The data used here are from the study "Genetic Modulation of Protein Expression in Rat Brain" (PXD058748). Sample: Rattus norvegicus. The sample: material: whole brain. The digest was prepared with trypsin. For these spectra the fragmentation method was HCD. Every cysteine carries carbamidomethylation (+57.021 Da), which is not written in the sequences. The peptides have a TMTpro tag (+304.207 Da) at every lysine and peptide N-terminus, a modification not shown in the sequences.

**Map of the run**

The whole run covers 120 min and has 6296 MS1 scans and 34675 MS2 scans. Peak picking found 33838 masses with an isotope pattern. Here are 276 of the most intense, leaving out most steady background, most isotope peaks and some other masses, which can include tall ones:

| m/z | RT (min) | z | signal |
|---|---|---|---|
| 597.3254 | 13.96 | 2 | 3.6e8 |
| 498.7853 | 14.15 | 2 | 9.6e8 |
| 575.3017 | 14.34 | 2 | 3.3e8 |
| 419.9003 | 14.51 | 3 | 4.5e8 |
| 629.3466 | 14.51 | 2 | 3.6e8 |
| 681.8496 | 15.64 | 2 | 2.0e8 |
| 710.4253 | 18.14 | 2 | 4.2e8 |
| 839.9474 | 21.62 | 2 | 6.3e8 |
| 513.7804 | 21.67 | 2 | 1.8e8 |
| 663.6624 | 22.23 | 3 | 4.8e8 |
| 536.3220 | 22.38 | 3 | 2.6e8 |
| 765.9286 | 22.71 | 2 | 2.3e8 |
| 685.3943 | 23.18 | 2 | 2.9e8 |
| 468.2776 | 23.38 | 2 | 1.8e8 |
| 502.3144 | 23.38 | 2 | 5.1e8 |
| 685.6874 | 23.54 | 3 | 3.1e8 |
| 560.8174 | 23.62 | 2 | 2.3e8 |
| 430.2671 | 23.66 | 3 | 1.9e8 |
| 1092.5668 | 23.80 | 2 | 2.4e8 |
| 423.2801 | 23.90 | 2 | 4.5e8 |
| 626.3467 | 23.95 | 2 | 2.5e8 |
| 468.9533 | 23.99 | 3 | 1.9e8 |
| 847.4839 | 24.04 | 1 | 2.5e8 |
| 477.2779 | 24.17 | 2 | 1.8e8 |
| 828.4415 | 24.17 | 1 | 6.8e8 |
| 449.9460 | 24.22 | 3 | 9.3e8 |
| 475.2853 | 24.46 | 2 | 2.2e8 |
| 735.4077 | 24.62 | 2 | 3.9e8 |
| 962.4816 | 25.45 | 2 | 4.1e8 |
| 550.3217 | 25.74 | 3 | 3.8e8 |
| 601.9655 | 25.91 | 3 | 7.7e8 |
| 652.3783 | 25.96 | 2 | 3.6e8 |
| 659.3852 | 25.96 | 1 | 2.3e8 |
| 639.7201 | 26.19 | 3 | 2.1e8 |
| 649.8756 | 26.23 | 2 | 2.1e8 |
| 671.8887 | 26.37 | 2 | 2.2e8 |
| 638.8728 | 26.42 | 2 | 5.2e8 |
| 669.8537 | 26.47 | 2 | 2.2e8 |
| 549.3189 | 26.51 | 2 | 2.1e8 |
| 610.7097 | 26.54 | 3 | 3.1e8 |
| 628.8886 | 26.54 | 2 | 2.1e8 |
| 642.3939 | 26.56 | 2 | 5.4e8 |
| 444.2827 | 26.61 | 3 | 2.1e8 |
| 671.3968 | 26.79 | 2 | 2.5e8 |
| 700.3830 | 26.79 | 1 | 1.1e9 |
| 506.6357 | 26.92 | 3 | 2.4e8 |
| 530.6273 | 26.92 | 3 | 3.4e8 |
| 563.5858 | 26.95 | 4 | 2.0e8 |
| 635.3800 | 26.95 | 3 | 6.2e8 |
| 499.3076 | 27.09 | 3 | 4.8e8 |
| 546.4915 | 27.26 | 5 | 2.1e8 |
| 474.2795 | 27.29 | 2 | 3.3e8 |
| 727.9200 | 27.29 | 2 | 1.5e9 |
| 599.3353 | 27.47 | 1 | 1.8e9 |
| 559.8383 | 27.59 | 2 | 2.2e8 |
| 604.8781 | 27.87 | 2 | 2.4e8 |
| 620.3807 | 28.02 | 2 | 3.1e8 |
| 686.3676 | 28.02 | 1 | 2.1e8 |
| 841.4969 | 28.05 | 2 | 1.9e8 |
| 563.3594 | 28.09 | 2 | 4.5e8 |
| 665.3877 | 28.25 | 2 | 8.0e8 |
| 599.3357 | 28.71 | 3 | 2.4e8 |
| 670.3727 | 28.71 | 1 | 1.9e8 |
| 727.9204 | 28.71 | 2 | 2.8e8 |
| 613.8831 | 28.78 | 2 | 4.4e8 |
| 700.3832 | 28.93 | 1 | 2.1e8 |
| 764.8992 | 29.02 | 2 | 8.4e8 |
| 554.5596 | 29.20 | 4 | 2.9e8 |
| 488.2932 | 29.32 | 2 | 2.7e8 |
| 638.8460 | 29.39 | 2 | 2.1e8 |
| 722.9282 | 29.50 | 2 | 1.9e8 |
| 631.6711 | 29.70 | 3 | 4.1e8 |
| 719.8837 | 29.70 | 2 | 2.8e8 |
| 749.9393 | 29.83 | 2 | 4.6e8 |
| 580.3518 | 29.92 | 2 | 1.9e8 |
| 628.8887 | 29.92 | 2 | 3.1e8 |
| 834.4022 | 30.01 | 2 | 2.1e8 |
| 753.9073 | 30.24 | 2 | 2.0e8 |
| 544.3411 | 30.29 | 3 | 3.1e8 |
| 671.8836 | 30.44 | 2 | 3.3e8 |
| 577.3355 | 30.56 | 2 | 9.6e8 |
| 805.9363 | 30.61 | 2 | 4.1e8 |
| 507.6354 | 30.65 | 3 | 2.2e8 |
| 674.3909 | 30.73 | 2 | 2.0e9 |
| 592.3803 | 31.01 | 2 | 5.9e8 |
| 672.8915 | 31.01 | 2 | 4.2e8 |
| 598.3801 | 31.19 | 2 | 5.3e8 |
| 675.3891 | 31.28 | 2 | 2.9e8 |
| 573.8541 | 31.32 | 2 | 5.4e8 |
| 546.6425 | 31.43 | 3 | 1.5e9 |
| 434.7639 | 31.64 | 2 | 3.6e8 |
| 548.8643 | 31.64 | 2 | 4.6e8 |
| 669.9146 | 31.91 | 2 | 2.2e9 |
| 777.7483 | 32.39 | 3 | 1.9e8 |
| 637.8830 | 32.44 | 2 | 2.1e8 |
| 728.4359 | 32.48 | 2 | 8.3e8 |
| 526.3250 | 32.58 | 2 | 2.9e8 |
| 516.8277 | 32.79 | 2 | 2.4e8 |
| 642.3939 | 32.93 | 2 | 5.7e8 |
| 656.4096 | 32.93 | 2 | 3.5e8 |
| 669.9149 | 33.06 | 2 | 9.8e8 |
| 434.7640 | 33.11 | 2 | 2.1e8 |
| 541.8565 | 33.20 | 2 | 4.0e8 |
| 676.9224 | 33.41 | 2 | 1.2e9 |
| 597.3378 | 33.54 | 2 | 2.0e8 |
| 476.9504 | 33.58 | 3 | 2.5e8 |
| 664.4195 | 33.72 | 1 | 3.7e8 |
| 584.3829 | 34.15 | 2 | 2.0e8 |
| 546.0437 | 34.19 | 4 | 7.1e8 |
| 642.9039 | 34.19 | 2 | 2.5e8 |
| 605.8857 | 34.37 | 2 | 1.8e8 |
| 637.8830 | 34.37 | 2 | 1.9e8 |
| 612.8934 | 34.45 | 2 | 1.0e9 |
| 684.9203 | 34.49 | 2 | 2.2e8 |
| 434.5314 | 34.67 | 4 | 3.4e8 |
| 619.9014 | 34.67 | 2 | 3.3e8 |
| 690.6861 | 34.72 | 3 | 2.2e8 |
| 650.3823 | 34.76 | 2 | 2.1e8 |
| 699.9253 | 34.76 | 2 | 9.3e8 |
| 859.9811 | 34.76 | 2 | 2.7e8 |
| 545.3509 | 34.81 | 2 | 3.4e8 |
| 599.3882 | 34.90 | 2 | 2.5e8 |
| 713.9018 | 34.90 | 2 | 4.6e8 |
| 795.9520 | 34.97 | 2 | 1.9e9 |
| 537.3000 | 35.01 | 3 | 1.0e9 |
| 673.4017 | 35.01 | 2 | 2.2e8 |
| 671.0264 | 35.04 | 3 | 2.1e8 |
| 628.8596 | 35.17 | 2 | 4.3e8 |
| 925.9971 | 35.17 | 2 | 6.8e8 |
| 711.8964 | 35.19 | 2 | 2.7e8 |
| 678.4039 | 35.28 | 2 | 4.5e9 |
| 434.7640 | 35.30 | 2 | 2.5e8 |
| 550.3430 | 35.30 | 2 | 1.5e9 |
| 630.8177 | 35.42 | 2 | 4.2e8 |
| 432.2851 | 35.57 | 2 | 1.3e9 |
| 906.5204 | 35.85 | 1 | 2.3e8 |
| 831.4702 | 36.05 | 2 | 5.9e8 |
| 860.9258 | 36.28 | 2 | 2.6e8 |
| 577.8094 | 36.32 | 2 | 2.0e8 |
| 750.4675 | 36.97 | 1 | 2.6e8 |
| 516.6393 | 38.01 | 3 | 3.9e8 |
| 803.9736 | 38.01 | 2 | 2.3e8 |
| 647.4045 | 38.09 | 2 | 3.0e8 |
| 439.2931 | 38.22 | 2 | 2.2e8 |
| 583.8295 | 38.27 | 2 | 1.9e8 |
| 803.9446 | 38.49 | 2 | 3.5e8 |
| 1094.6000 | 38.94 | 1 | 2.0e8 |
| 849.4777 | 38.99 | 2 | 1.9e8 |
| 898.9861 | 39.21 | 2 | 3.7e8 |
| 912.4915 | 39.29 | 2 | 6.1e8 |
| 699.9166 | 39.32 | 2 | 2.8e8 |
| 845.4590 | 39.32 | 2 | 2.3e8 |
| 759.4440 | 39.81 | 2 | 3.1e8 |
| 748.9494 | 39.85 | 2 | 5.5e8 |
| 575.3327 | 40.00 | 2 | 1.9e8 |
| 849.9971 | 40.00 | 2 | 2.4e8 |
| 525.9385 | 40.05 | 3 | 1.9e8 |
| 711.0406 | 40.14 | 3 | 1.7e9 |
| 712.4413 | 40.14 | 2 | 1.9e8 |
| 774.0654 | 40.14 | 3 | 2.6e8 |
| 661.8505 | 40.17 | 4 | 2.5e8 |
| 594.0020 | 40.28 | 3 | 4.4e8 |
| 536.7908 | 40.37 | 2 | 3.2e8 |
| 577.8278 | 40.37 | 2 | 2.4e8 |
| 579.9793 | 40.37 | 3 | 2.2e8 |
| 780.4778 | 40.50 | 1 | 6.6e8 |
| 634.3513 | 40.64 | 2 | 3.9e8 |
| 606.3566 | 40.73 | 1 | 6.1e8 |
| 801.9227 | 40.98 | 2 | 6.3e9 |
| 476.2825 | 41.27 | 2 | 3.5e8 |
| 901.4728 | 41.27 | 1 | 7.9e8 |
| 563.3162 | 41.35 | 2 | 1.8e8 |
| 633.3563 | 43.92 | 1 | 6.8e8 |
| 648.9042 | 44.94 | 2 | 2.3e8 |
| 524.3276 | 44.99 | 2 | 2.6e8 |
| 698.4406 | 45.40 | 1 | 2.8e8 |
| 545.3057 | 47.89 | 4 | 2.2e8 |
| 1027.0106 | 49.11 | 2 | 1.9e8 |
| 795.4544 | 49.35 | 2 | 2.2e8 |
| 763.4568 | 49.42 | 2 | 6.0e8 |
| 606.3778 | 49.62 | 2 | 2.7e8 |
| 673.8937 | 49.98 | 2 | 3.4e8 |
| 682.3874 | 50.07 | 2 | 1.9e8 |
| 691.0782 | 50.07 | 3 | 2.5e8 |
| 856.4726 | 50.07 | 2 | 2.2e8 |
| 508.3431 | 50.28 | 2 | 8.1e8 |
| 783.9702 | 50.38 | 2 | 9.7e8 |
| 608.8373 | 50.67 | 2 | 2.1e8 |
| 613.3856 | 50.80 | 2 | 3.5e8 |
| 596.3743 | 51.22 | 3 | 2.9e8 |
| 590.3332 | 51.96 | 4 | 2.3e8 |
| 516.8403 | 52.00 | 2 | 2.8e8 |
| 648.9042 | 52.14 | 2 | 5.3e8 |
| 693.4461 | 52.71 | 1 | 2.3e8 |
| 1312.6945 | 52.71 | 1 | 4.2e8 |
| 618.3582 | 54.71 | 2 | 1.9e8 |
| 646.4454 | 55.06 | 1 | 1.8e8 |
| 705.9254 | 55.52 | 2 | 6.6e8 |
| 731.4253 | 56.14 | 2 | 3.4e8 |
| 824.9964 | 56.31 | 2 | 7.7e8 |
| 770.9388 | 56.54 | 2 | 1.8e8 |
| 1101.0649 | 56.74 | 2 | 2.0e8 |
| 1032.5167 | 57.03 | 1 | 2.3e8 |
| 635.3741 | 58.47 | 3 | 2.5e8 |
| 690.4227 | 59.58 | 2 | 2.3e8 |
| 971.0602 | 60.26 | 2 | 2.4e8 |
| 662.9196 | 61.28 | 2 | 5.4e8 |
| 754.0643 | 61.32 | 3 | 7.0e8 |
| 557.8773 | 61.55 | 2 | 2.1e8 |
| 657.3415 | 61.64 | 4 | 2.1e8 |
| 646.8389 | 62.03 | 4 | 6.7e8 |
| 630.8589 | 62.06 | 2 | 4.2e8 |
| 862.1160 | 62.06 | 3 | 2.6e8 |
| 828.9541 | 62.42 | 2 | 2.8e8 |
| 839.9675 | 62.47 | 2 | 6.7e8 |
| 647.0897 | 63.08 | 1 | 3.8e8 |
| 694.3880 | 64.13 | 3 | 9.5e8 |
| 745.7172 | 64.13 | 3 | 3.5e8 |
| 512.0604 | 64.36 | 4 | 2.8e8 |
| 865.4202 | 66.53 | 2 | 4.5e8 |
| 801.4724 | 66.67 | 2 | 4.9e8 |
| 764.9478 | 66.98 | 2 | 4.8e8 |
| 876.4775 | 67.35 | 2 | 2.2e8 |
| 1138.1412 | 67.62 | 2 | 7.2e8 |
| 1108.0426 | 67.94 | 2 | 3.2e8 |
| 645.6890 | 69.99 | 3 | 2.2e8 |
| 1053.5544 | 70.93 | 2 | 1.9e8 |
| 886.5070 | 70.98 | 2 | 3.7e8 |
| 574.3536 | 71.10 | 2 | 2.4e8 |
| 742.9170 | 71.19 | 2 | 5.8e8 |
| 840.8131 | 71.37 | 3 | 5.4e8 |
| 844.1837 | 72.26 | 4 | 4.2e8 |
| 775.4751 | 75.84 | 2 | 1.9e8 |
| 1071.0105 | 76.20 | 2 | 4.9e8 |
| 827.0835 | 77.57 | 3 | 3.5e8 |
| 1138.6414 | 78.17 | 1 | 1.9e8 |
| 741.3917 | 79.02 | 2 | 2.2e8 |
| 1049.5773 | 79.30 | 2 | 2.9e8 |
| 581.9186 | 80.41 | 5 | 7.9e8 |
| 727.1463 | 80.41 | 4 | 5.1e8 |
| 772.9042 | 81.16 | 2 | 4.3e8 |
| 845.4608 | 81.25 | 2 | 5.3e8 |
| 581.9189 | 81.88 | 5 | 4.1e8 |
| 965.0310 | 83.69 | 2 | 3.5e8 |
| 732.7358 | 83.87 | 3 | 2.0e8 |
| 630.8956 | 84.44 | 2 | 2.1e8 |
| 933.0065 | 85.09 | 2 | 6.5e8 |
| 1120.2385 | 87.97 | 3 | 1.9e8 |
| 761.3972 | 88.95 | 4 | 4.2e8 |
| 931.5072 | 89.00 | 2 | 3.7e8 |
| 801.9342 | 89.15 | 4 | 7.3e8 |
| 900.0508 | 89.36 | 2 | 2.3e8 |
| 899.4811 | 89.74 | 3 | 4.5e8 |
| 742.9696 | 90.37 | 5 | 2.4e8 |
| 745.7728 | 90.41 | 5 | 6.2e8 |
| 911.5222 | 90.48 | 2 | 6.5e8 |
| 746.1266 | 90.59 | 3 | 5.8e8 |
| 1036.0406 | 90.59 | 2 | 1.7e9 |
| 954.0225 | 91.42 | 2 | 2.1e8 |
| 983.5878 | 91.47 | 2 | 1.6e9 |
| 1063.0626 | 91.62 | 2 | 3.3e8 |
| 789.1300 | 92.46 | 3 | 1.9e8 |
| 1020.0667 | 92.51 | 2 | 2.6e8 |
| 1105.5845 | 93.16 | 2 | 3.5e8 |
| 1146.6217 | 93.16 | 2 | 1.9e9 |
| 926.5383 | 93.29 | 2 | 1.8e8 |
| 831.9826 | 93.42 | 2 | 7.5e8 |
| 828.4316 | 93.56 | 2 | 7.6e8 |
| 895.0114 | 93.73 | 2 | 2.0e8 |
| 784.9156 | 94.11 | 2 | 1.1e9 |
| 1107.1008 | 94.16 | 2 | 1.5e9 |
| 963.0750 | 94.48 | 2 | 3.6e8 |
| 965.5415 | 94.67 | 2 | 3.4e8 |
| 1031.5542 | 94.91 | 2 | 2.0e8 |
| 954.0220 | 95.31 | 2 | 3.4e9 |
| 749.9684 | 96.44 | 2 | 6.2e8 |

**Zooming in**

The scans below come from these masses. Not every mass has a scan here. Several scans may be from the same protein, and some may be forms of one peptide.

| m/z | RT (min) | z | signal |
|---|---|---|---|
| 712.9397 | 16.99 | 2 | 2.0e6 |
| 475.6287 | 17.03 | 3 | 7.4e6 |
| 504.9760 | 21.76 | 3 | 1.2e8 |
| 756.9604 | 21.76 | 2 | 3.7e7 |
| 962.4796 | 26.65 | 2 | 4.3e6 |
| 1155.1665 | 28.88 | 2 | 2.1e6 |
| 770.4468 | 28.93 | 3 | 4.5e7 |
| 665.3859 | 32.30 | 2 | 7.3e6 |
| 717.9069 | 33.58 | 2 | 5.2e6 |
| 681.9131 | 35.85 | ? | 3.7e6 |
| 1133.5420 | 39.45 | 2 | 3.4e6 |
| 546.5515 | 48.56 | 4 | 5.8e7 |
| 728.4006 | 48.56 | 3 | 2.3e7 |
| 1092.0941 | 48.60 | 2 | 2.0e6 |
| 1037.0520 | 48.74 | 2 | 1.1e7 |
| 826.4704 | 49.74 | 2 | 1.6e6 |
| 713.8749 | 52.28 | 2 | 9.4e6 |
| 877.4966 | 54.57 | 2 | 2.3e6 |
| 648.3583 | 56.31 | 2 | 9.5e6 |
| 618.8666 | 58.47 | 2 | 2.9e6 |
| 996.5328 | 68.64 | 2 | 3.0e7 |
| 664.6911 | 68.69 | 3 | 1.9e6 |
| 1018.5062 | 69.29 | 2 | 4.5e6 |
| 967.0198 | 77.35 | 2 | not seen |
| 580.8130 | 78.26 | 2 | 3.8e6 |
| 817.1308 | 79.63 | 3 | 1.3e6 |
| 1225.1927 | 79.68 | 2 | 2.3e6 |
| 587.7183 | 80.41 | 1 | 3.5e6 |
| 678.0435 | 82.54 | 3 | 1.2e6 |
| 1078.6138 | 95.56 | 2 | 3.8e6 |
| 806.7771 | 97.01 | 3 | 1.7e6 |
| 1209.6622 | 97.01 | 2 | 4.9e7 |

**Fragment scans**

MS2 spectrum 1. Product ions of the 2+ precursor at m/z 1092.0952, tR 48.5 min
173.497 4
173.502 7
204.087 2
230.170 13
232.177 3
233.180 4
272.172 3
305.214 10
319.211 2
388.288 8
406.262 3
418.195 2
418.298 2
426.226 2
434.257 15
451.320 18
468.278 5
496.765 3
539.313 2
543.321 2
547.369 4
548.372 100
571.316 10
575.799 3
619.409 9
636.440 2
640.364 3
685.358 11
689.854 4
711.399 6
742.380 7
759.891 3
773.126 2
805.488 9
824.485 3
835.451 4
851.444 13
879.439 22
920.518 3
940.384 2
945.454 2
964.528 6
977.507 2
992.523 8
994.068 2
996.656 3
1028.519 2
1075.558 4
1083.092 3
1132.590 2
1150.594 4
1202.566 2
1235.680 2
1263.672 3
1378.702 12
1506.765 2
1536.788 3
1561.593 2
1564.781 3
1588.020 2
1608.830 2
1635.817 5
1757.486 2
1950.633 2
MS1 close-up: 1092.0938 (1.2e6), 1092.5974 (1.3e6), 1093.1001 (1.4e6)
Proposed sequence: EHNGHITGIDWAPK [confident]
Marked peaks: 451.320 is y1, 548.372 is y2, 619.409 is y3, 805.488 is y4, 920.518 is y5, 434.257 is b1, 571.316 is b2, 685.358 is b3, 742.380 is b4, 879.439 is b5, 992.523 is b6, 1150.594 is b8, 575.799 is b8++, 1263.672 is b9, 1378.702 is b10, 689.854 is b10++, 1564.781 is b11, 1635.817 is b12, 1075.558 is b7-H2O, 1132.590 is b8-H2O, 406.262 is a1, 543.321 is a2, 851.444 is a5, 964.528 is a6, 1235.680 is a9, 1536.788 is a11, 1083.092 is p-H2O++, 305.214 is cleaved tag

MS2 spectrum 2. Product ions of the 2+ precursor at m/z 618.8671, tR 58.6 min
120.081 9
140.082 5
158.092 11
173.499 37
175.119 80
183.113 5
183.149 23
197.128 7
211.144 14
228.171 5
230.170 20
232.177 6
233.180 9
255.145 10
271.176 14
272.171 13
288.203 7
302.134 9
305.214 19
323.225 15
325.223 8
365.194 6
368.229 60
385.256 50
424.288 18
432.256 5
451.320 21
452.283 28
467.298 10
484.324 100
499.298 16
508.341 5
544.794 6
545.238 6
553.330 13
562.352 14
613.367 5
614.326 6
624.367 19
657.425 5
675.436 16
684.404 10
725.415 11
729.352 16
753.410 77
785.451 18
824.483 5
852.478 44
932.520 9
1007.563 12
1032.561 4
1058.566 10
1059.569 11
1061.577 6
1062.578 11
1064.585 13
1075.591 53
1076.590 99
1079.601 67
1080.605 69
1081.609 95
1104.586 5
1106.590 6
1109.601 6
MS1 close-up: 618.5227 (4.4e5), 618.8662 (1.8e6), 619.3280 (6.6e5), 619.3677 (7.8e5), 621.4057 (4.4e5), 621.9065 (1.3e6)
Proposed sequence: FTAEVPIR [confident]
Marked peaks: 175.119 is y1, 288.203 is y2, 385.256 is y3, 484.324 is y4, 613.367 is y5, 684.404 is y6, 785.451 is y7, 452.283 is b1, 553.330 is b2, 624.367 is b3, 753.410 is b4, 852.478 is b5, 158.092 is y1-NH3, 271.176 is y2-NH3, 368.229 is y3-NH3, 467.298 is y4-NH3, 424.288 is a1, 725.415 is a4, 824.483 is a5, 183.149 is int. PI-CO, 197.128 is int. VP, 211.144 is int. PI, 302.134 is int. TAE, 120.081 is imm. F, 305.214 is cleaved tag

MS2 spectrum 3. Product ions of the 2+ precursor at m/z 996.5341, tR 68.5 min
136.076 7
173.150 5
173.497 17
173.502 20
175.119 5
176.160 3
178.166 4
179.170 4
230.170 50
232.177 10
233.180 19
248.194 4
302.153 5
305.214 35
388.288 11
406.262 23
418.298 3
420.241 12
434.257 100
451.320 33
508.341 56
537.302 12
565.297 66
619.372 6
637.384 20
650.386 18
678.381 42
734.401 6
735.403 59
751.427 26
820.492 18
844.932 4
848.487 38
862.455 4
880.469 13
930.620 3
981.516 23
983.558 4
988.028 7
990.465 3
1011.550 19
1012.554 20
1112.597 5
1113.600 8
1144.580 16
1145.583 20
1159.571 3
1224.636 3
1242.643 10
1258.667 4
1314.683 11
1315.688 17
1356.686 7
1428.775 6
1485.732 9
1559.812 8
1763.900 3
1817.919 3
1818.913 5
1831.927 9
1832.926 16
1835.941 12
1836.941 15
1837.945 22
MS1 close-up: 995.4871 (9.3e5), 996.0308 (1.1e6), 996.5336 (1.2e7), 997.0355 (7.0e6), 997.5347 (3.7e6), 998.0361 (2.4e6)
Proposed sequence: EMLGLYTENEGK [confident]
Marked peaks: 451.320 is y1, 508.341 is y2, 637.384 is y3, 751.427 is y4, 880.469 is y5, 981.516 is y6, 1144.580 is y7, 1314.683 is y9, 434.257 is b1, 565.297 is b2, 678.381 is b3, 735.403 is b4, 848.487 is b5, 1011.550 is b6, 1112.597 is b7, 619.372 is y3-H2O, 734.401 is y4-NH3, 862.455 is y5-H2O, 406.262 is a1, 537.302 is a2, 650.386 is a3, 820.492 is a5, 983.558 is a6, 988.028 is p-NH3++, 302.153 is int. MLG, 136.076 is imm. Y, 305.214 is cleaved tag, 1012.554 is b6 M+1, 1145.583 is y7 M+1, 1315.688 is y9 M+1

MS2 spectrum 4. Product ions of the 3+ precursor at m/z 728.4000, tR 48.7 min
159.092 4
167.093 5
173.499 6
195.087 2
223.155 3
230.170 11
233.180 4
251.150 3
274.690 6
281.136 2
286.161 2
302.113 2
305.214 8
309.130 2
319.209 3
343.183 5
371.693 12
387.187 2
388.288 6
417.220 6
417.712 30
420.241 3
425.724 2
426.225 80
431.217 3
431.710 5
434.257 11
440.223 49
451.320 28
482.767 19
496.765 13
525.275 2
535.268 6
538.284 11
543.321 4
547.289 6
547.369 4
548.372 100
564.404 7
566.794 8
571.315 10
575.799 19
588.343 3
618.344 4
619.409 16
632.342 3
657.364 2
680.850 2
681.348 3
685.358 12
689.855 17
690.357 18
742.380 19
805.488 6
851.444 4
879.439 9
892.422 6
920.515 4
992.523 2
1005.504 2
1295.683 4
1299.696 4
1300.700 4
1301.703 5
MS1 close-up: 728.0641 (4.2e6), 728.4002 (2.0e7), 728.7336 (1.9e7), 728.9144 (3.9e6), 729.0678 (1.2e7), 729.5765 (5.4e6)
Same neutral mass as scan 1, in a different charge state and at about the same time. Recurring here: scan 1's b6, b8++, b10++, y1, y2, y3, y4 and y5.
Proposed sequence: EHNGHITGIDWAPK [confident]
Marked peaks: 451.320 is y1, 548.372 is y2, 274.690 is y2++, 619.409 is y3, 805.488 is y4, 920.515 is y5, 434.257 is b1, 571.315 is b2, 286.161 is b2++, 685.358 is b3, 343.183 is b3++, 742.380 is b4, 371.693 is b4++, 879.439 is b5, 440.223 is b5++, 992.523 is b6, 496.765 is b6++, 547.289 is b7++, 575.799 is b8++, 632.342 is b9++, 689.855 is b10++, 431.217 is b5-H2O++, 431.710 is b5-NH3++, 538.284 is b7-H2O++, 566.794 is b8-H2O++, 680.850 is b10-H2O++, 681.348 is b10-NH3++, 543.321 is a2, 657.364 is a3, 851.444 is a5, 167.093 is int. GH-CO, 195.087 is int. GH, 223.155 is int. HI-CO, 251.150 is int. HI, 302.113 is int. DW, 309.130 is int. HNG, 387.187 is int. TGID, 159.092 is imm. W, 305.214 is cleaved tag, 690.357 is b10++ M+1

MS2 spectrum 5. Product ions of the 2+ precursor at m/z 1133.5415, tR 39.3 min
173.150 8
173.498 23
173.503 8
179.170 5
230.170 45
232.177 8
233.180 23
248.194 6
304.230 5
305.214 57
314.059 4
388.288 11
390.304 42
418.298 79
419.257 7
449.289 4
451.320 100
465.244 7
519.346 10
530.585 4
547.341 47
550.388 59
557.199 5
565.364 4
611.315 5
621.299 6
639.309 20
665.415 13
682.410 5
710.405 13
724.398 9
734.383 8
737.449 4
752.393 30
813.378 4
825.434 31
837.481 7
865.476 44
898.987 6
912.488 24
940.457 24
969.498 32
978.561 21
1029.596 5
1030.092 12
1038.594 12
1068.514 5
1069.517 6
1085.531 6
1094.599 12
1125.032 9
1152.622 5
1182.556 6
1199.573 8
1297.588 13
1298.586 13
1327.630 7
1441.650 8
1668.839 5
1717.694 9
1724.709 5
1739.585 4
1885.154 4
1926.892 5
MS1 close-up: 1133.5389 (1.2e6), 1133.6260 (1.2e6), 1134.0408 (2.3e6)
Proposed sequence: IEYDDQNDGSCDVK [confident]
Marked peaks: 451.320 is y1, 550.388 is y2, 665.415 is y3, 969.498 is y6, 418.298 is b1, 547.341 is b2, 710.405 is b3, 825.434 is b4, 940.457 is b5, 1068.514 is b6, 1182.556 is b7, 1297.588 is b8, 1441.650 is b10, 390.304 is a1, 519.346 is a2, 682.410 is a3, 1125.032 is p-NH3++, 305.214 is cleaved tag, 1069.517 is b6 M+1, 1298.586 is b8 M+1

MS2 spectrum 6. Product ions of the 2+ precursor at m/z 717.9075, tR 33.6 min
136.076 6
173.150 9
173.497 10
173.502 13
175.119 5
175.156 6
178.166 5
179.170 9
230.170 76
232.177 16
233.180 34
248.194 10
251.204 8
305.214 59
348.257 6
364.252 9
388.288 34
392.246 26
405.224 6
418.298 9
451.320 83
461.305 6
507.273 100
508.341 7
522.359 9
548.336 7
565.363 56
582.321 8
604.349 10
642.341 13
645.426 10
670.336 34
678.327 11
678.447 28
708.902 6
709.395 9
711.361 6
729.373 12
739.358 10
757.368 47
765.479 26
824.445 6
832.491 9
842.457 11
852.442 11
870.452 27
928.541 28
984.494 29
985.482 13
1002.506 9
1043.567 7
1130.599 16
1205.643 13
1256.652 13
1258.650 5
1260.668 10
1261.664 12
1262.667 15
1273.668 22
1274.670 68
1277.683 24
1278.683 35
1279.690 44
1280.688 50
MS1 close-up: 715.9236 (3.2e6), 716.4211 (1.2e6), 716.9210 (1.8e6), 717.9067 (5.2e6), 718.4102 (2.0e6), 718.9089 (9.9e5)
Proposed sequence: SDYSLNK [confident]
Marked peaks: 451.320 is y1, 565.363 is y2, 678.447 is y3, 765.479 is y4, 928.541 is y5, 1043.567 is y6, 392.246 is b1, 507.273 is b2, 670.336 is b3, 757.368 is b4, 870.452 is b5, 984.494 is b6, 548.336 is y2-NH3, 739.358 is b4-H2O, 852.442 is b5-H2O, 364.252 is a1, 642.341 is a3, 729.373 is a4, 842.457 is a5, 708.902 is p-H2O++, 709.395 is p-NH3++, 136.076 is imm. Y, 305.214 is cleaved tag

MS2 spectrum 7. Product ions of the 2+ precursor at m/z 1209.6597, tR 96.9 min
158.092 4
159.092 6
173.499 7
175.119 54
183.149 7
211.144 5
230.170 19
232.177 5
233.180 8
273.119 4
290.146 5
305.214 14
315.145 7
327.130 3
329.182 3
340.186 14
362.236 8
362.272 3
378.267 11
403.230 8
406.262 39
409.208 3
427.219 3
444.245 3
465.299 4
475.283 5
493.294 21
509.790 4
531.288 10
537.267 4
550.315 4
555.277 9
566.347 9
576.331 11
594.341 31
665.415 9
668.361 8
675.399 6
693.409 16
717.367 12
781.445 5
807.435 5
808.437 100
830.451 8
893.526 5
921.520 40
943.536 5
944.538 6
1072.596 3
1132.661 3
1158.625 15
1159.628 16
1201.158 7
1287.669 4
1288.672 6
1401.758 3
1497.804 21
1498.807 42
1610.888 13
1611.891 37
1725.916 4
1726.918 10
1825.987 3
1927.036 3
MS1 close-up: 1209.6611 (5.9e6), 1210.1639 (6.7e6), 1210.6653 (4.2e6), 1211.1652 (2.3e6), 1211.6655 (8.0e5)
Proposed sequence: TSTVDLPIESQLLWQLDR [confident]
Marked peaks: 175.119 is y1, 290.146 is y2, 403.230 is y3, 531.288 is y4, 717.367 is y5, 830.451 is y6, 943.536 is y7, 1158.625 is y9, 1287.669 is y10, 1497.804 is y12, 1610.888 is y13, 1725.916 is y14, 406.262 is b1, 493.294 is b2, 594.341 is b3, 693.409 is b4, 808.437 is b5, 921.520 is b6, 158.092 is y1-NH3, 273.119 is y2-NH3, 475.283 is b2-H2O, 576.331 is b3-H2O, 675.399 is b4-H2O, 378.267 is a1, 465.299 is a2, 566.347 is a3, 665.415 is a4, 893.526 is a6, 1201.158 is p-NH3++, 183.149 is int. LP-CO, 211.144 is int. LP, 315.145 is int. WQ, 329.182 is int. SQL, 340.186 is int. PIE, 427.219 is int. PIES, 555.277 is int. PIESQ, 668.361 is int. PIESQL, 159.092 is imm. W, 305.214 is cleaved tag, 1159.628 is y9 M+1, 1288.672 is y10 M+1

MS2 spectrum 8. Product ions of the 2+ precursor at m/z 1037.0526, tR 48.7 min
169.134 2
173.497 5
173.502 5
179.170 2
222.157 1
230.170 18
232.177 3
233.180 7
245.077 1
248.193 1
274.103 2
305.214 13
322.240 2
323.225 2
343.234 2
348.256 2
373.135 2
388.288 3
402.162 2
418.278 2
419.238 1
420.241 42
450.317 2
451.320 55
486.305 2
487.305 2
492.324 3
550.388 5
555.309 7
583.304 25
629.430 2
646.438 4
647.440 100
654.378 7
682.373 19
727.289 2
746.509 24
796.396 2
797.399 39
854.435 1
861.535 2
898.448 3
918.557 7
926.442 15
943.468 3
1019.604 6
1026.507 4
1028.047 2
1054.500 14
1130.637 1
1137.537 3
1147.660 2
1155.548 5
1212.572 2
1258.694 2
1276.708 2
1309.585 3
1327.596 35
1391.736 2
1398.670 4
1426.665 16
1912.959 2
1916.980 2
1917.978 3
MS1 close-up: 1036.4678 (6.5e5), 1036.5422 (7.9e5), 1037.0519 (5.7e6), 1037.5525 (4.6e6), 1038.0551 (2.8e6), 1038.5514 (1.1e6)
Proposed sequence: DYVDEQTGDVPVK [confident]
Marked peaks: 451.320 is y1, 550.388 is y2, 647.440 is y3, 746.509 is y4, 861.535 is y5, 918.557 is y6, 1019.604 is y7, 1147.660 is y8, 1276.708 is y9, 1391.736 is y10, 420.241 is b1, 583.304 is b2, 682.373 is b3, 797.399 is b4, 926.442 is b5, 1054.500 is b6, 1155.548 is b7, 1212.572 is b8, 1327.596 is b9, 1426.665 is b10, 629.430 is y3-H2O, 1130.637 is y8-NH3, 1258.694 is y9-H2O, 1137.537 is b7-H2O, 1309.585 is b9-H2O, 555.309 is a2, 654.378 is a3, 898.448 is a5, 1026.507 is a6, 1398.670 is a10, 1028.047 is p-H2O++, 245.077 is int. DE, 274.103 is int. TGD, 373.135 is int. DEQ, 402.162 is int. QTGD, 305.214 is cleaved tag

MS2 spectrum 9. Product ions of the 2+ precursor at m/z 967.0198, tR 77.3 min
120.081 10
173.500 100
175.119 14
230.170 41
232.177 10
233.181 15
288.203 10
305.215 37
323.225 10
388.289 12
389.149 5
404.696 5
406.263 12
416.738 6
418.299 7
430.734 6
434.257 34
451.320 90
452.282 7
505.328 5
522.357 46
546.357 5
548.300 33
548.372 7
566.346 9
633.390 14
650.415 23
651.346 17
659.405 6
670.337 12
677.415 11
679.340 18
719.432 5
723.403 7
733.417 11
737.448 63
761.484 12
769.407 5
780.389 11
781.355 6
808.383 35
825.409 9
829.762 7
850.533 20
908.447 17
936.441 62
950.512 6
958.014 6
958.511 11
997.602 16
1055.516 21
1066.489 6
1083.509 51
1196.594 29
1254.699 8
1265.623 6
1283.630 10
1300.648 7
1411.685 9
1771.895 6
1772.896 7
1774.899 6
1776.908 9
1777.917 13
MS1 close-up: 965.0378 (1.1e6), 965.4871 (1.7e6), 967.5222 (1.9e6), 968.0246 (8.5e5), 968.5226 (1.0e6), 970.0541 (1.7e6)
Proposed sequence: ENMEQFISQAK [confident]
Marked peaks: 451.320 is y1, 522.357 is y2, 650.415 is y3, 737.448 is y4, 850.533 is y5, 997.602 is y6, 1254.699 is y8, 434.257 is b1, 548.300 is b2, 679.340 is b3, 808.383 is b4, 936.441 is b5, 1083.509 is b6, 1196.594 is b7, 1283.630 is b8, 1411.685 is b9, 505.328 is y2-NH3, 633.390 is y3-NH3, 719.432 is y4-H2O, 1066.489 is b6-NH3, 1265.623 is b8-H2O, 406.263 is a1, 651.346 is a3, 780.389 is a4, 908.447 is a5, 1055.516 is a6, 958.014 is p-H2O++, 958.511 is p-NH3++, 389.149 is int. MEQ, 120.081 is imm. F, 305.215 is cleaved tag

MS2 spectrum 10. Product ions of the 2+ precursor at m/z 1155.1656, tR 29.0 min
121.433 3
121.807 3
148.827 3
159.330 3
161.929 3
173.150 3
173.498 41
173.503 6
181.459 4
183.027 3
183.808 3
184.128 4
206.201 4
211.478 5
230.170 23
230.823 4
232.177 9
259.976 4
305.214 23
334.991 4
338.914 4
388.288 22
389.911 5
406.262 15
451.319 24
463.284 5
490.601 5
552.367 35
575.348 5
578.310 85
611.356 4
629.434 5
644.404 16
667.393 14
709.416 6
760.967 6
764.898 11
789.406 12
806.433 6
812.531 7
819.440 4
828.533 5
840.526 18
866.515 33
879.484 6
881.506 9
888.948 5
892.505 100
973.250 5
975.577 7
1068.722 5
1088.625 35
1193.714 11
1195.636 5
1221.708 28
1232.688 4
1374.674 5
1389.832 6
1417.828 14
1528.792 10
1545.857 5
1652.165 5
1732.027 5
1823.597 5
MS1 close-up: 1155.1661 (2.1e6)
Proposed sequence: TGDPNKPVPQDTK [confident]
Marked peaks: 451.319 is y1, 552.367 is y2, 667.393 is y3, 892.505 is y5, 1088.625 is y7, 760.967 is y8++, 1732.027 is y10, 866.515 is y10++, 406.262 is b1, 463.284 is b2, 578.310 is b3, 789.406 is b5, 1221.708 is b6, 611.356 is b6++, 1417.828 is b8, 709.416 is b8++, 879.484 is b11++, 1193.714 is a6, 1389.832 is a8, 629.434 is int. KPV, 644.404 is int. PNK, 840.526 is int. PNKPV, 305.214 is cleaved tag

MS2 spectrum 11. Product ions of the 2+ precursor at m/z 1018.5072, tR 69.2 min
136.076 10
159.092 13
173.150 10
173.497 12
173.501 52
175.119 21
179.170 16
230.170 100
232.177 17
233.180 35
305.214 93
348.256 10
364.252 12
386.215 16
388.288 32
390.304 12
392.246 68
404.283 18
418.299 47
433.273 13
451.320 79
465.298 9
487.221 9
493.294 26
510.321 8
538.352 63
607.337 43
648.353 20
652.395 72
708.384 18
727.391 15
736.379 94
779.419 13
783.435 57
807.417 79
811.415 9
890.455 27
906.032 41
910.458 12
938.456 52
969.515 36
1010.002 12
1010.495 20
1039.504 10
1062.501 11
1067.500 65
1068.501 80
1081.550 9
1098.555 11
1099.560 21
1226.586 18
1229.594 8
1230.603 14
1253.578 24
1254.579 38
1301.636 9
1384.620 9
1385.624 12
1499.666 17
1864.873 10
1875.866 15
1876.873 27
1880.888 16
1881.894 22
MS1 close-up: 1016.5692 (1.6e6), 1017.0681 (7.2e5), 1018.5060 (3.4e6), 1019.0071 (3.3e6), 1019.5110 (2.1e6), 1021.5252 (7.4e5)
Proposed sequence: STNEAMEWMNSK [confident]
Marked peaks: 451.320 is y1, 538.352 is y2, 652.395 is y3, 783.435 is y4, 969.515 is y5, 1098.555 is y6, 1229.594 is y7, 392.246 is b1, 493.294 is b2, 607.337 is b3, 736.379 is b4, 807.417 is b5, 938.456 is b6, 1067.500 is b7, 1253.578 is b8, 1384.620 is b9, 364.252 is a1, 465.298 is a2, 708.384 is a4, 779.419 is a5, 910.458 is a6, 1039.504 is a7, 1010.002 is p-NH3++, 159.092 is imm. W, 305.214 is cleaved tag, 1010.495 is p-NH3++ M+1, 1068.501 is b7 M+1, 1385.624 is b9 M+1

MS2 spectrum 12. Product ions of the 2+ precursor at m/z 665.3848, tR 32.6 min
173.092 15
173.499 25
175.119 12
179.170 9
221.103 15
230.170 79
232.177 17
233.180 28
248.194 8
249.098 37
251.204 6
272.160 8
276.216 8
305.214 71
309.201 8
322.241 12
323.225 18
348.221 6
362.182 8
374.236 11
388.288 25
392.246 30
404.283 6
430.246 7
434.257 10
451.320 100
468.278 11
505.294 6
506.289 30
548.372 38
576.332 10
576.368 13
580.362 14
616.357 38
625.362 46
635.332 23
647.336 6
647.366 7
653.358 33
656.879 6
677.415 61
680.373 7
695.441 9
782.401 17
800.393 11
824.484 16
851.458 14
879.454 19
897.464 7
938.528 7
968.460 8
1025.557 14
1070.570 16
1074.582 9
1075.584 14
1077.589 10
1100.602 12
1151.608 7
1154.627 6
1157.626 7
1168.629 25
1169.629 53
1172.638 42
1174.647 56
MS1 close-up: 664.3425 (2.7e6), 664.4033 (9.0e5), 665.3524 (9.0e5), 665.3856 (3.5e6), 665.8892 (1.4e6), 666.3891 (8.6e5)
Proposed sequence: SGGEMLK [fairly confident]
Marked peaks: 451.320 is y1, 695.441 is y3, 824.484 is y4, 938.528 is y6, 392.246 is b1, 506.289 is b3, 635.332 is b4, 879.454 is b6, 851.458 is a6, 656.879 is p-NH3++, 305.214 is cleaved tag

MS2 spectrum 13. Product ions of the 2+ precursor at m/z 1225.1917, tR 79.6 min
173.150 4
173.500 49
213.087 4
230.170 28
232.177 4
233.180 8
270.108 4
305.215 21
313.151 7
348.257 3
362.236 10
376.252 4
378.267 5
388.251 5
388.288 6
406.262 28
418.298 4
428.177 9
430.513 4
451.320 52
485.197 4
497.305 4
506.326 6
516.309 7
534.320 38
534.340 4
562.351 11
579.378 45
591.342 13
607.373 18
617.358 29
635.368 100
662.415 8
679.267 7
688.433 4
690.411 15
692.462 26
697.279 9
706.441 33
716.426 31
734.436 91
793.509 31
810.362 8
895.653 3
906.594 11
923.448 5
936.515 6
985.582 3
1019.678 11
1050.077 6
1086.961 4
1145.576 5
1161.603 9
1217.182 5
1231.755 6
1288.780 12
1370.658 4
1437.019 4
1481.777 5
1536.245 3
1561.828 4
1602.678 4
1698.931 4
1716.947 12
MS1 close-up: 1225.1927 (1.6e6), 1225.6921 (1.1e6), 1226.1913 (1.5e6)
Proposed sequence: TQTVPNTDGPDLLTLQK [confident]
Marked peaks: 451.320 is y1, 579.378 is y2, 692.462 is y3, 793.509 is y4, 906.594 is y5, 1019.678 is y6, 1231.755 is y8, 1288.780 is y9, 406.262 is b1, 534.320 is b2, 635.368 is b3, 734.436 is b4, 1161.603 is b8, 562.351 is y2-NH3, 1698.931 is y13-NH3, 516.309 is b2-H2O, 617.358 is b3-H2O, 716.426 is b4-H2O, 378.267 is a1, 506.326 is a2, 607.373 is a3, 706.441 is a4, 213.087 is int. PD, 270.108 is int. DGP, 313.151 is int. PNT, 428.177 is int. PNTD, 485.197 is int. PNTDG, 305.215 is cleaved tag

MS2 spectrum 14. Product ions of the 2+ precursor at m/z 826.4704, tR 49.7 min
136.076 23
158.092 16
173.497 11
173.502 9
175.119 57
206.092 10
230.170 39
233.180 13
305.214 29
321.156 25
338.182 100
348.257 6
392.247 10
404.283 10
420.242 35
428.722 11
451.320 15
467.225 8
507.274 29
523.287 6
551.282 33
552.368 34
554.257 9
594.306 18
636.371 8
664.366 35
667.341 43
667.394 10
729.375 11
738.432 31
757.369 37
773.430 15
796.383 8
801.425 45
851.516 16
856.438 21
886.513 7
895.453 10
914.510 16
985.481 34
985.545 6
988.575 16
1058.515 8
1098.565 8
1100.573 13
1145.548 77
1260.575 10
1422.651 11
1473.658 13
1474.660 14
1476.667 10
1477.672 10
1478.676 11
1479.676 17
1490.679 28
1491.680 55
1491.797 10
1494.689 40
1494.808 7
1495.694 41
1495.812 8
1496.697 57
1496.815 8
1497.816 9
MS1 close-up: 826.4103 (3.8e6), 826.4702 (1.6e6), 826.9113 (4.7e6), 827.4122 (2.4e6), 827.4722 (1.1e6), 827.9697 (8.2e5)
Proposed sequence: DMIHIADTK [confident]
Marked peaks: 451.320 is y1, 552.368 is y2, 667.394 is y3, 738.432 is y4, 851.516 is y5, 988.575 is y6, 420.242 is b1, 551.282 is b2, 664.366 is b3, 801.425 is b4, 914.510 is b5, 985.545 is b6, 1100.573 is b7, 392.247 is a1, 523.287 is a2, 636.371 is a3, 773.430 is a4, 886.513 is a5, 305.214 is cleaved tag
Apparently also in the isolation window: SDSYVELSEYR (2+, m/z 826.41): 175.119 is y1, 338.182 is y2, 467.225 is y3, 507.274 is b2, 554.257 is y4, 594.306 is b3, 667.341 is y5, 757.369 is b4, 796.383 is y6, 856.438 is b5, 895.453 is y7, 985.481 is b6, 1058.515 is y8, 1098.565 is b7, 1145.548 is y9, 1260.575 is y10

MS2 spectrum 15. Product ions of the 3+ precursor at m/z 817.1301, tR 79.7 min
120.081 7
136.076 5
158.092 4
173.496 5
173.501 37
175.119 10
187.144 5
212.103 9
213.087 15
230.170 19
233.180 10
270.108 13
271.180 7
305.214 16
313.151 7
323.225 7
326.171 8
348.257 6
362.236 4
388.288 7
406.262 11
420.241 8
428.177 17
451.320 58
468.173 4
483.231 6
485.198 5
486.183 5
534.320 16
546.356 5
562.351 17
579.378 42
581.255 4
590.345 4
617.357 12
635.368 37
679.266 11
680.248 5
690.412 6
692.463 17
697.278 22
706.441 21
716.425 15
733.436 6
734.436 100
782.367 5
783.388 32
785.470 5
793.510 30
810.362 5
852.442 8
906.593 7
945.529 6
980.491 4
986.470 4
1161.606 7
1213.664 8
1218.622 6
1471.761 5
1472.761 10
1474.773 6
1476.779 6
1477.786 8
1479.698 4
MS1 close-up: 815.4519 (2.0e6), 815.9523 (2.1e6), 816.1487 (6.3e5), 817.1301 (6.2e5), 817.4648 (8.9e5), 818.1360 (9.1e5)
The same neutral mass as scan 13, in a different charge state and at about the same time. Shared peaks include that scan's b3, b4, b8, y1, y2, y3, y4 and y5.
Proposed sequence: TQTVPNTDGPDLLTLQK [confident]
Marked peaks: 451.320 is y1, 579.378 is y2, 692.463 is y3, 793.510 is y4, 906.593 is y5, 406.262 is b1, 534.320 is b2, 635.368 is b3, 734.436 is b4, 945.529 is b6, 1161.606 is b8, 1218.622 is b9, 562.351 is y2-NH3, 617.357 is b3-H2O, 716.425 is b4-H2O, 706.441 is a4, 212.103 is int. PN, 213.087 is int. PD, 270.108 is int. DGP, 313.151 is int. PNT, 326.171 is int. PDL, 428.177 is int. PNTD, 485.198 is int. PNTDG, 305.214 is cleaved tag

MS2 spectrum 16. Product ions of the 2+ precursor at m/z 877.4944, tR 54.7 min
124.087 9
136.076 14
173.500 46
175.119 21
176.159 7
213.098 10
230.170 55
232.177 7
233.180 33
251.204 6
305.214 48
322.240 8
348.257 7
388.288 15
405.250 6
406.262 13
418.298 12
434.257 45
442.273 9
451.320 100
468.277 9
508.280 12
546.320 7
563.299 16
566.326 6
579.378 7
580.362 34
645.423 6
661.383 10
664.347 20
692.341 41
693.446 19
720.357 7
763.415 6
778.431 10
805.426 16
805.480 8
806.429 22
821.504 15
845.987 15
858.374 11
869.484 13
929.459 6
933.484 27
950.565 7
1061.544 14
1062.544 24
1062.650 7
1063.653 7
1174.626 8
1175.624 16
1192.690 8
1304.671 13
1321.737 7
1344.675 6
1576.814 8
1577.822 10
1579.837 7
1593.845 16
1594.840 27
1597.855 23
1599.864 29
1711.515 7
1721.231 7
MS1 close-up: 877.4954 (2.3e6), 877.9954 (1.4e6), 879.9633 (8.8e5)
Proposed sequence: EEELQQLEK [confident]
Marked peaks: 451.320 is y1, 580.362 is y2, 693.446 is y3, 821.504 is y4, 1062.650 is y6, 434.257 is b1, 563.299 is b2, 692.341 is b3, 805.426 is b4, 933.484 is b5, 1061.544 is b6, 1174.626 is b7, 406.262 is a1, 664.347 is a3, 305.214 is cleaved tag, 1063.653 is y6 M+1

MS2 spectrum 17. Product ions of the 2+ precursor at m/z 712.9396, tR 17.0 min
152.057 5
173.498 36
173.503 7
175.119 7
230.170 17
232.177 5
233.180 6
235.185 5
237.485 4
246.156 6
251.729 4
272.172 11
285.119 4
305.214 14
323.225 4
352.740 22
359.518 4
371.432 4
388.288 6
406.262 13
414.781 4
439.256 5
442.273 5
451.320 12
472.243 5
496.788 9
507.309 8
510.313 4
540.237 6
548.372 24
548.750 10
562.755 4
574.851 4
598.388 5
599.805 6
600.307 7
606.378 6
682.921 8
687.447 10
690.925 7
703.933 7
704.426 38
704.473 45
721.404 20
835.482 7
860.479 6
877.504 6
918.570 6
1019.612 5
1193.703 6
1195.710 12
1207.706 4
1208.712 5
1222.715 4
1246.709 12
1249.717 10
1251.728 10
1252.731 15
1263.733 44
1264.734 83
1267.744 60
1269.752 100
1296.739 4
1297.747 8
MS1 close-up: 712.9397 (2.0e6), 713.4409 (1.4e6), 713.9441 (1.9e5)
Proposed sequence: TTVDRPK [confident]
Marked peaks: 451.320 is y1, 548.372 is y2, 704.473 is y3, 918.570 is y5, 1019.612 is y6, 510.313 is y6++, 406.262 is b1, 507.309 is b2, 606.378 is b3, 721.404 is b4, 877.504 is b5, 439.256 is b5++, 687.447 is y3-NH3, 860.479 is b5-NH3, 703.933 is p-H2O++, 704.426 is p-NH3++, 305.214 is cleaved tag

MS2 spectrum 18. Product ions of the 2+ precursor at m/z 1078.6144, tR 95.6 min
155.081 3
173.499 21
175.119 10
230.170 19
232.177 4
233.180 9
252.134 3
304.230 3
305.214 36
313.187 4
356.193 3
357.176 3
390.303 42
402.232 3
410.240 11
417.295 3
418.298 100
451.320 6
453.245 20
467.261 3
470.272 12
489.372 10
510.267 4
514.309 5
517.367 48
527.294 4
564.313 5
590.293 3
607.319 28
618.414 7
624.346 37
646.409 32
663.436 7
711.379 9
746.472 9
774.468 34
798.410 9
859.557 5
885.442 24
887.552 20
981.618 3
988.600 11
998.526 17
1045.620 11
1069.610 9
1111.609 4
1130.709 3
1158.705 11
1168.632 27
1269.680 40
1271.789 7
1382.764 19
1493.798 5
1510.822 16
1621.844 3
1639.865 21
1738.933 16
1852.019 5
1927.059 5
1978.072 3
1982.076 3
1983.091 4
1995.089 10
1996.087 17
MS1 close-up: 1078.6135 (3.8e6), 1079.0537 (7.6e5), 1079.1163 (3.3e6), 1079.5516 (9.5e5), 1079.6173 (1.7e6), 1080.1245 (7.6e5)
Proposed sequence: LVEQLTGLISSSPGPPTR [confident]
Marked peaks: 175.119 is y1, 470.272 is y4, 527.294 is y5, 624.346 is y6, 711.379 is y7, 798.410 is y8, 885.442 is y9, 998.526 is y10, 1111.609 is y11, 1168.632 is y12, 1269.680 is y13, 1382.764 is y14, 1510.822 is y15, 1639.865 is y16, 1738.933 is y17, 418.298 is b1, 517.367 is b2, 646.409 is b3, 774.468 is b4, 887.552 is b5, 988.600 is b6, 1045.620 is b7, 1158.705 is b8, 1271.789 is b9, 356.193 is y3-NH3, 453.245 is y4-NH3, 510.267 is y5-NH3, 607.319 is y6-NH3, 1493.798 is y15-NH3, 1621.844 is y16-H2O, 390.303 is a1, 489.372 is a2, 618.414 is a3, 746.472 is a4, 859.557 is a5, 1130.709 is a8, 1069.610 is p-H2O++, 155.081 is int. PG, 252.134 is int. PGP, 357.176 is int. VEQ, 305.214 is cleaved tag

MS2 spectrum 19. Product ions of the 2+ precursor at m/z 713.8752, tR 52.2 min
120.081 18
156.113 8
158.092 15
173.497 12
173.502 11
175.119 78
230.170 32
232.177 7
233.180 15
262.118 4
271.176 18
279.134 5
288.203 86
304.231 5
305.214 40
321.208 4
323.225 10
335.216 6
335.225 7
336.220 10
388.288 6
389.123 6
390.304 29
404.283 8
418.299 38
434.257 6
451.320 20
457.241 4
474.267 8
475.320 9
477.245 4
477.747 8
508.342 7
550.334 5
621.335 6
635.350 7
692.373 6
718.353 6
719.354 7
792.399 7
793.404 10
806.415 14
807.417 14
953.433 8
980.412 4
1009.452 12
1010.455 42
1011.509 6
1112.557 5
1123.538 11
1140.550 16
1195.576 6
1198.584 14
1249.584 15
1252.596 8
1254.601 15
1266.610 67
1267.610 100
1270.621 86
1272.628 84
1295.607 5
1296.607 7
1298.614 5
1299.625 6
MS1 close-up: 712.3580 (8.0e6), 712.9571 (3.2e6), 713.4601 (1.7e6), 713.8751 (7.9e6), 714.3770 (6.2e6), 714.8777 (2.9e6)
Proposed sequence: IGCGNFGELR [confident]
Marked peaks: 175.119 is y1, 288.203 is y2, 474.267 is y4, 621.335 is y5, 792.399 is y7, 1009.452 is y9, 418.299 is b1, 475.320 is b2, 635.350 is b3, 692.373 is b4, 806.415 is b5, 158.092 is y1-NH3, 271.176 is y2-NH3, 457.241 is y4-NH3, 718.353 is y6-NH3, 390.304 is a1, 389.123 is int. GCGN, 120.081 is imm. F, 305.214 is cleaved tag

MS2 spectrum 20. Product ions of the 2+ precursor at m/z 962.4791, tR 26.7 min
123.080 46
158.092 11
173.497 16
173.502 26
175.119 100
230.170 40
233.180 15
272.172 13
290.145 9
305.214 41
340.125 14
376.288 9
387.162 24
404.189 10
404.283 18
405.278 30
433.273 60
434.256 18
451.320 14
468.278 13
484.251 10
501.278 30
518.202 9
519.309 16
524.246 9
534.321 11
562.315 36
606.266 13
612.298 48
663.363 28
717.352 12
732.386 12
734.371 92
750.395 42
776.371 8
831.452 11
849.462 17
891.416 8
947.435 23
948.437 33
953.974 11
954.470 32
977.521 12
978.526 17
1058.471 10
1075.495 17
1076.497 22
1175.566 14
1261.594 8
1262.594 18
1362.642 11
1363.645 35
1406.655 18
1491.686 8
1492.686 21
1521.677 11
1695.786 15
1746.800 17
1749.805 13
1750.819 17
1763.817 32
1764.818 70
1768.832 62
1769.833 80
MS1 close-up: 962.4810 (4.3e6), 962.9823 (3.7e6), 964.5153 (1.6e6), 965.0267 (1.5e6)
Proposed sequence: QETSVQGGGGLAMNDR [confident]
Marked peaks: 175.119 is y1, 290.145 is y2, 404.189 is y3, 606.266 is y5, 776.371 is y7, 947.435 is y10, 1075.495 is y11, 1261.594 is y13, 1362.642 is y14, 1491.686 is y15, 433.273 is b1, 562.315 is b2, 663.363 is b3, 750.395 is b4, 849.462 is b5, 977.521 is b6, 158.092 is y1-NH3, 387.162 is y3-NH3, 518.202 is y4-NH3, 1058.471 is y11-NH3, 732.386 is b4-H2O, 831.452 is b5-H2O, 405.278 is a1, 534.321 is a2, 953.974 is p-NH3++, 305.214 is cleaved tag, 1076.497 is y11 M+1

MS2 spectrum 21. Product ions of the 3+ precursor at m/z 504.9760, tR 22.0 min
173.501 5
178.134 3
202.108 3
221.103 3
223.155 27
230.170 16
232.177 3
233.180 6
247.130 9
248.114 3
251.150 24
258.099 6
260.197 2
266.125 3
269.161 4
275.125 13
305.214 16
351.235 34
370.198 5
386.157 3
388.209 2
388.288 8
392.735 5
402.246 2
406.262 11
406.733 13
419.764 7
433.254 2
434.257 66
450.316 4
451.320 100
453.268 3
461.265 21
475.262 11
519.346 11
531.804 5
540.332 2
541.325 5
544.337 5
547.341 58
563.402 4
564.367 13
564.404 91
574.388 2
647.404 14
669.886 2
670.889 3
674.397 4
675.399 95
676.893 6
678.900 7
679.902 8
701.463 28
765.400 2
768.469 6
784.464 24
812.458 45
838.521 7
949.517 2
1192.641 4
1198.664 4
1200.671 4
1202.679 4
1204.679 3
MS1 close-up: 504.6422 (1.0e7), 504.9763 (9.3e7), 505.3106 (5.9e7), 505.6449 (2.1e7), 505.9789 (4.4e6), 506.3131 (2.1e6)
Proposed sequence: EIQHHLK [fairly confident]; or ELQHHLK [doubtful]
Marked peaks, assuming the first: 451.320 is y1, 564.404 is y2, 701.463 is y3, 351.235 is y3++, 838.521 is y4, 419.764 is y4++, 540.332 is y6++, 434.257 is b1, 547.341 is b2, 675.399 is b3, 812.458 is b4, 406.733 is b4++, 949.517 is b5, 475.262 is b5++, 531.804 is b6++, 406.262 is a1, 519.346 is a2, 647.404 is a3, 784.464 is a4, 223.155 is int. HL-CO, 247.130 is int. HH-CO, 251.150 is int. HL, 266.125 is int. QH, 275.125 is int. HH, 388.209 is int. HHL, 305.214 is cleaved tag

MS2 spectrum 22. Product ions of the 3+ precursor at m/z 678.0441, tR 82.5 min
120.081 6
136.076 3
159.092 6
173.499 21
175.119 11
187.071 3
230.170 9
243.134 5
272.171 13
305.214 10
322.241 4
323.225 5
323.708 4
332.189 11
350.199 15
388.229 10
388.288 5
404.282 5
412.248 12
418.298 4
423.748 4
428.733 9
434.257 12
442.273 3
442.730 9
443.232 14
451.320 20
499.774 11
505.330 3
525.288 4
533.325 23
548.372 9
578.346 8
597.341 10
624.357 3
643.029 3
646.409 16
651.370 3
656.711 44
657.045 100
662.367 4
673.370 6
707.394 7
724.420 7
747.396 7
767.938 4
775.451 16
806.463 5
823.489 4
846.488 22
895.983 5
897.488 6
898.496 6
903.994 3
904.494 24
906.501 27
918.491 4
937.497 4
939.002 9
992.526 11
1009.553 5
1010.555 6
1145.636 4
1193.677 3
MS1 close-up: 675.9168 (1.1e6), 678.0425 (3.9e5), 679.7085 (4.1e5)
Proposed sequence: EVLEALGEVM[Oxidation]VNRPR [confident]
Marked peaks: 175.119 is y1, 272.171 is y2, 434.257 is b1, 533.325 is b2, 646.409 is b3, 775.451 is b4, 846.488 is b5, 1145.636 is b8, 525.288 is y4-NH3, 624.357 is y5-NH3, 724.420 is y6-CH4SO, 823.489 is y7-CH4SO, 1009.553 is y9-CH4SO, 1193.677 is y11-CH4SO, 505.330 is a2, 656.711 is p-CH4SO+++, 305.214 is cleaved tag, 657.045 is p-CH4SO+++ M+1, 1010.555 is y9-CH4SO M+1

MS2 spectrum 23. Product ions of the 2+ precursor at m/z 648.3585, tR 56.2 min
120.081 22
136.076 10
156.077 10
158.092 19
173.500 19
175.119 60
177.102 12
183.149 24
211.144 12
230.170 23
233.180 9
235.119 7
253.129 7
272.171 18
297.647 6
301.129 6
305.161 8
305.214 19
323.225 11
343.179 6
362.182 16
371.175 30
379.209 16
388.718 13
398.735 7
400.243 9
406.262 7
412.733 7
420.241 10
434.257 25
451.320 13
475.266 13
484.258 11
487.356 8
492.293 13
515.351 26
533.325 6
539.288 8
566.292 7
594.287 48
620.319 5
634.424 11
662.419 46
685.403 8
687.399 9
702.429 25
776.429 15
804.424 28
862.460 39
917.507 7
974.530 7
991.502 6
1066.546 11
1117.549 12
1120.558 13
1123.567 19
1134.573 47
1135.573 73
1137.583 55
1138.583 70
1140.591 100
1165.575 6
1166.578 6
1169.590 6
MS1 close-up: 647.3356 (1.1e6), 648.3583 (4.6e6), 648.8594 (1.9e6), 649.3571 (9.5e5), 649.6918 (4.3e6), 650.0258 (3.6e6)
Proposed sequence: ECPIIGFR [confident]
Marked peaks: 175.119 is y1, 379.209 is y3, 492.293 is y4, 702.429 is y6, 862.460 is y7, 434.257 is b1, 594.287 is b2, 804.424 is b4, 917.507 is b5, 974.530 is b6, 158.092 is y1-NH3, 305.161 is y2-NH3, 362.182 is y3-NH3, 475.266 is y4-NH3, 685.403 is y6-NH3, 406.262 is a1, 566.292 is a2, 776.429 is a4, 371.175 is int. CPI, 484.258 is int. CPII, 120.081 is imm. F, 305.214 is cleaved tag

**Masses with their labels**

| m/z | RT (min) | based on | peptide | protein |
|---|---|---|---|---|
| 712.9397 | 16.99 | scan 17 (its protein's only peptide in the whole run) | TTVDRPK | Sorbs2 (rests on one peptide) |
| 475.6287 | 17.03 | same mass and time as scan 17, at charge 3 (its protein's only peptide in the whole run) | TTVDRPK | Sorbs2 (rests on one peptide) |
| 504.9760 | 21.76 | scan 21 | EIQHHLK | Sh3gl1 (or a close relative) |
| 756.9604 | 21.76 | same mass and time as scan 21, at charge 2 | EIQHHLK | Sh3gl1 (or a close relative) |
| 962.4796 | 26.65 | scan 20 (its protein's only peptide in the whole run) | QETSVQGGGGLAMNDR | Lemd3 (rests on one peptide) |
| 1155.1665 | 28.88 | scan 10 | TGDPNKPVPQDTK | Nlgn3 |
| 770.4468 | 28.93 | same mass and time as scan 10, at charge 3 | TGDPNKPVPQDTK | Nlgn3 |
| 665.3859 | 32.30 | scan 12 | SGGEMLK | Heatr5b |
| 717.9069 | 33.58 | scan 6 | SDYSLNK | Vps50 |
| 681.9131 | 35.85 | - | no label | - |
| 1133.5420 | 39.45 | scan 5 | IEYDDQNDGSCDVK | Flnb |
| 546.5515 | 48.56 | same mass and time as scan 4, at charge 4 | EHNGHITGIDWAPK | Arpc1a |
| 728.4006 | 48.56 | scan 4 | EHNGHITGIDWAPK | Arpc1a |
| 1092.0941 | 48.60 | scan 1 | EHNGHITGIDWAPK | Arpc1a |
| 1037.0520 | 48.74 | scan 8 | DYVDEQTGDVPVK | Vps50 |
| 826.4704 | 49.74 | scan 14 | DMIHIADTK | Eif3l |
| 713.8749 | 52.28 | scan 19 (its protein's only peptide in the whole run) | IGCGNFGELR | Csnk1g1 (or a close relative) (rests on one peptide) |
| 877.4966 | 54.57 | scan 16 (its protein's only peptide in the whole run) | EEELQQLEK | Golga1 (rests on one peptide) |
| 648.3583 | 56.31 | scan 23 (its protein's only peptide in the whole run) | ECPIIGFR | Dmd (rests on one peptide) |
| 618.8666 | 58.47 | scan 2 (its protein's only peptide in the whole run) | FTAEVPIR | Atg2b (rests on one peptide) |
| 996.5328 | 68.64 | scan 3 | EMLGLYTENEGK | Hspa4 |
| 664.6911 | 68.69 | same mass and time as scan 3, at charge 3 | EMLGLYTENEGK | Hspa4 |
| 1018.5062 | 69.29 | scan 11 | STNEAMEWMNSK | Hspa4 |
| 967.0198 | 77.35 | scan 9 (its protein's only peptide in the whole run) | ENMEQFISQAK | Fmn2 (rests on one peptide) |
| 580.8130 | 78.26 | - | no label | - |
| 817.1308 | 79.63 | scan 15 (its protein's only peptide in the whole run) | TQTVPNTDGPDLLTLQK | Cdkl5 (rests on one peptide) |
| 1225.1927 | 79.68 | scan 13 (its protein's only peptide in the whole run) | TQTVPNTDGPDLLTLQK | Cdkl5 (rests on one peptide) |
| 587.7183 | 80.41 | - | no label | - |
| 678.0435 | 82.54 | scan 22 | EVLEALGEVM[Oxidation]VNRPR | Abcf1 |
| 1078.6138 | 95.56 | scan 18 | LVEQLTGLISSSPGPPTR | Heatr5b |
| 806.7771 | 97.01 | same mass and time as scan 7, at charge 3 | TSTVDLPIESQLLWQLDR | Hspa4 |
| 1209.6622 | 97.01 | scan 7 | TSTVDLPIESQLLWQLDR | Hspa4 |

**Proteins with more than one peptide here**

- Scans 3, 7 and 11: 3 peptides of Heat shock 70 kDa protein 4 (Hspa4, O88600). These scans cover residues 574-603 and 737-748 of its 840 residues.
- Scans 6 and 8: 2 peptides of Syndetin (Vps50, F1LSG8). These scans cover residues 570-582 and 595-601 of its 964 residues.
- Scans 12 and 18: 2 peptides of HEAT repeat containing 5B (Heatr5b, A0ABK0LGW6). These scans cover residues 60-77 and 296-302 of its 2078 residues.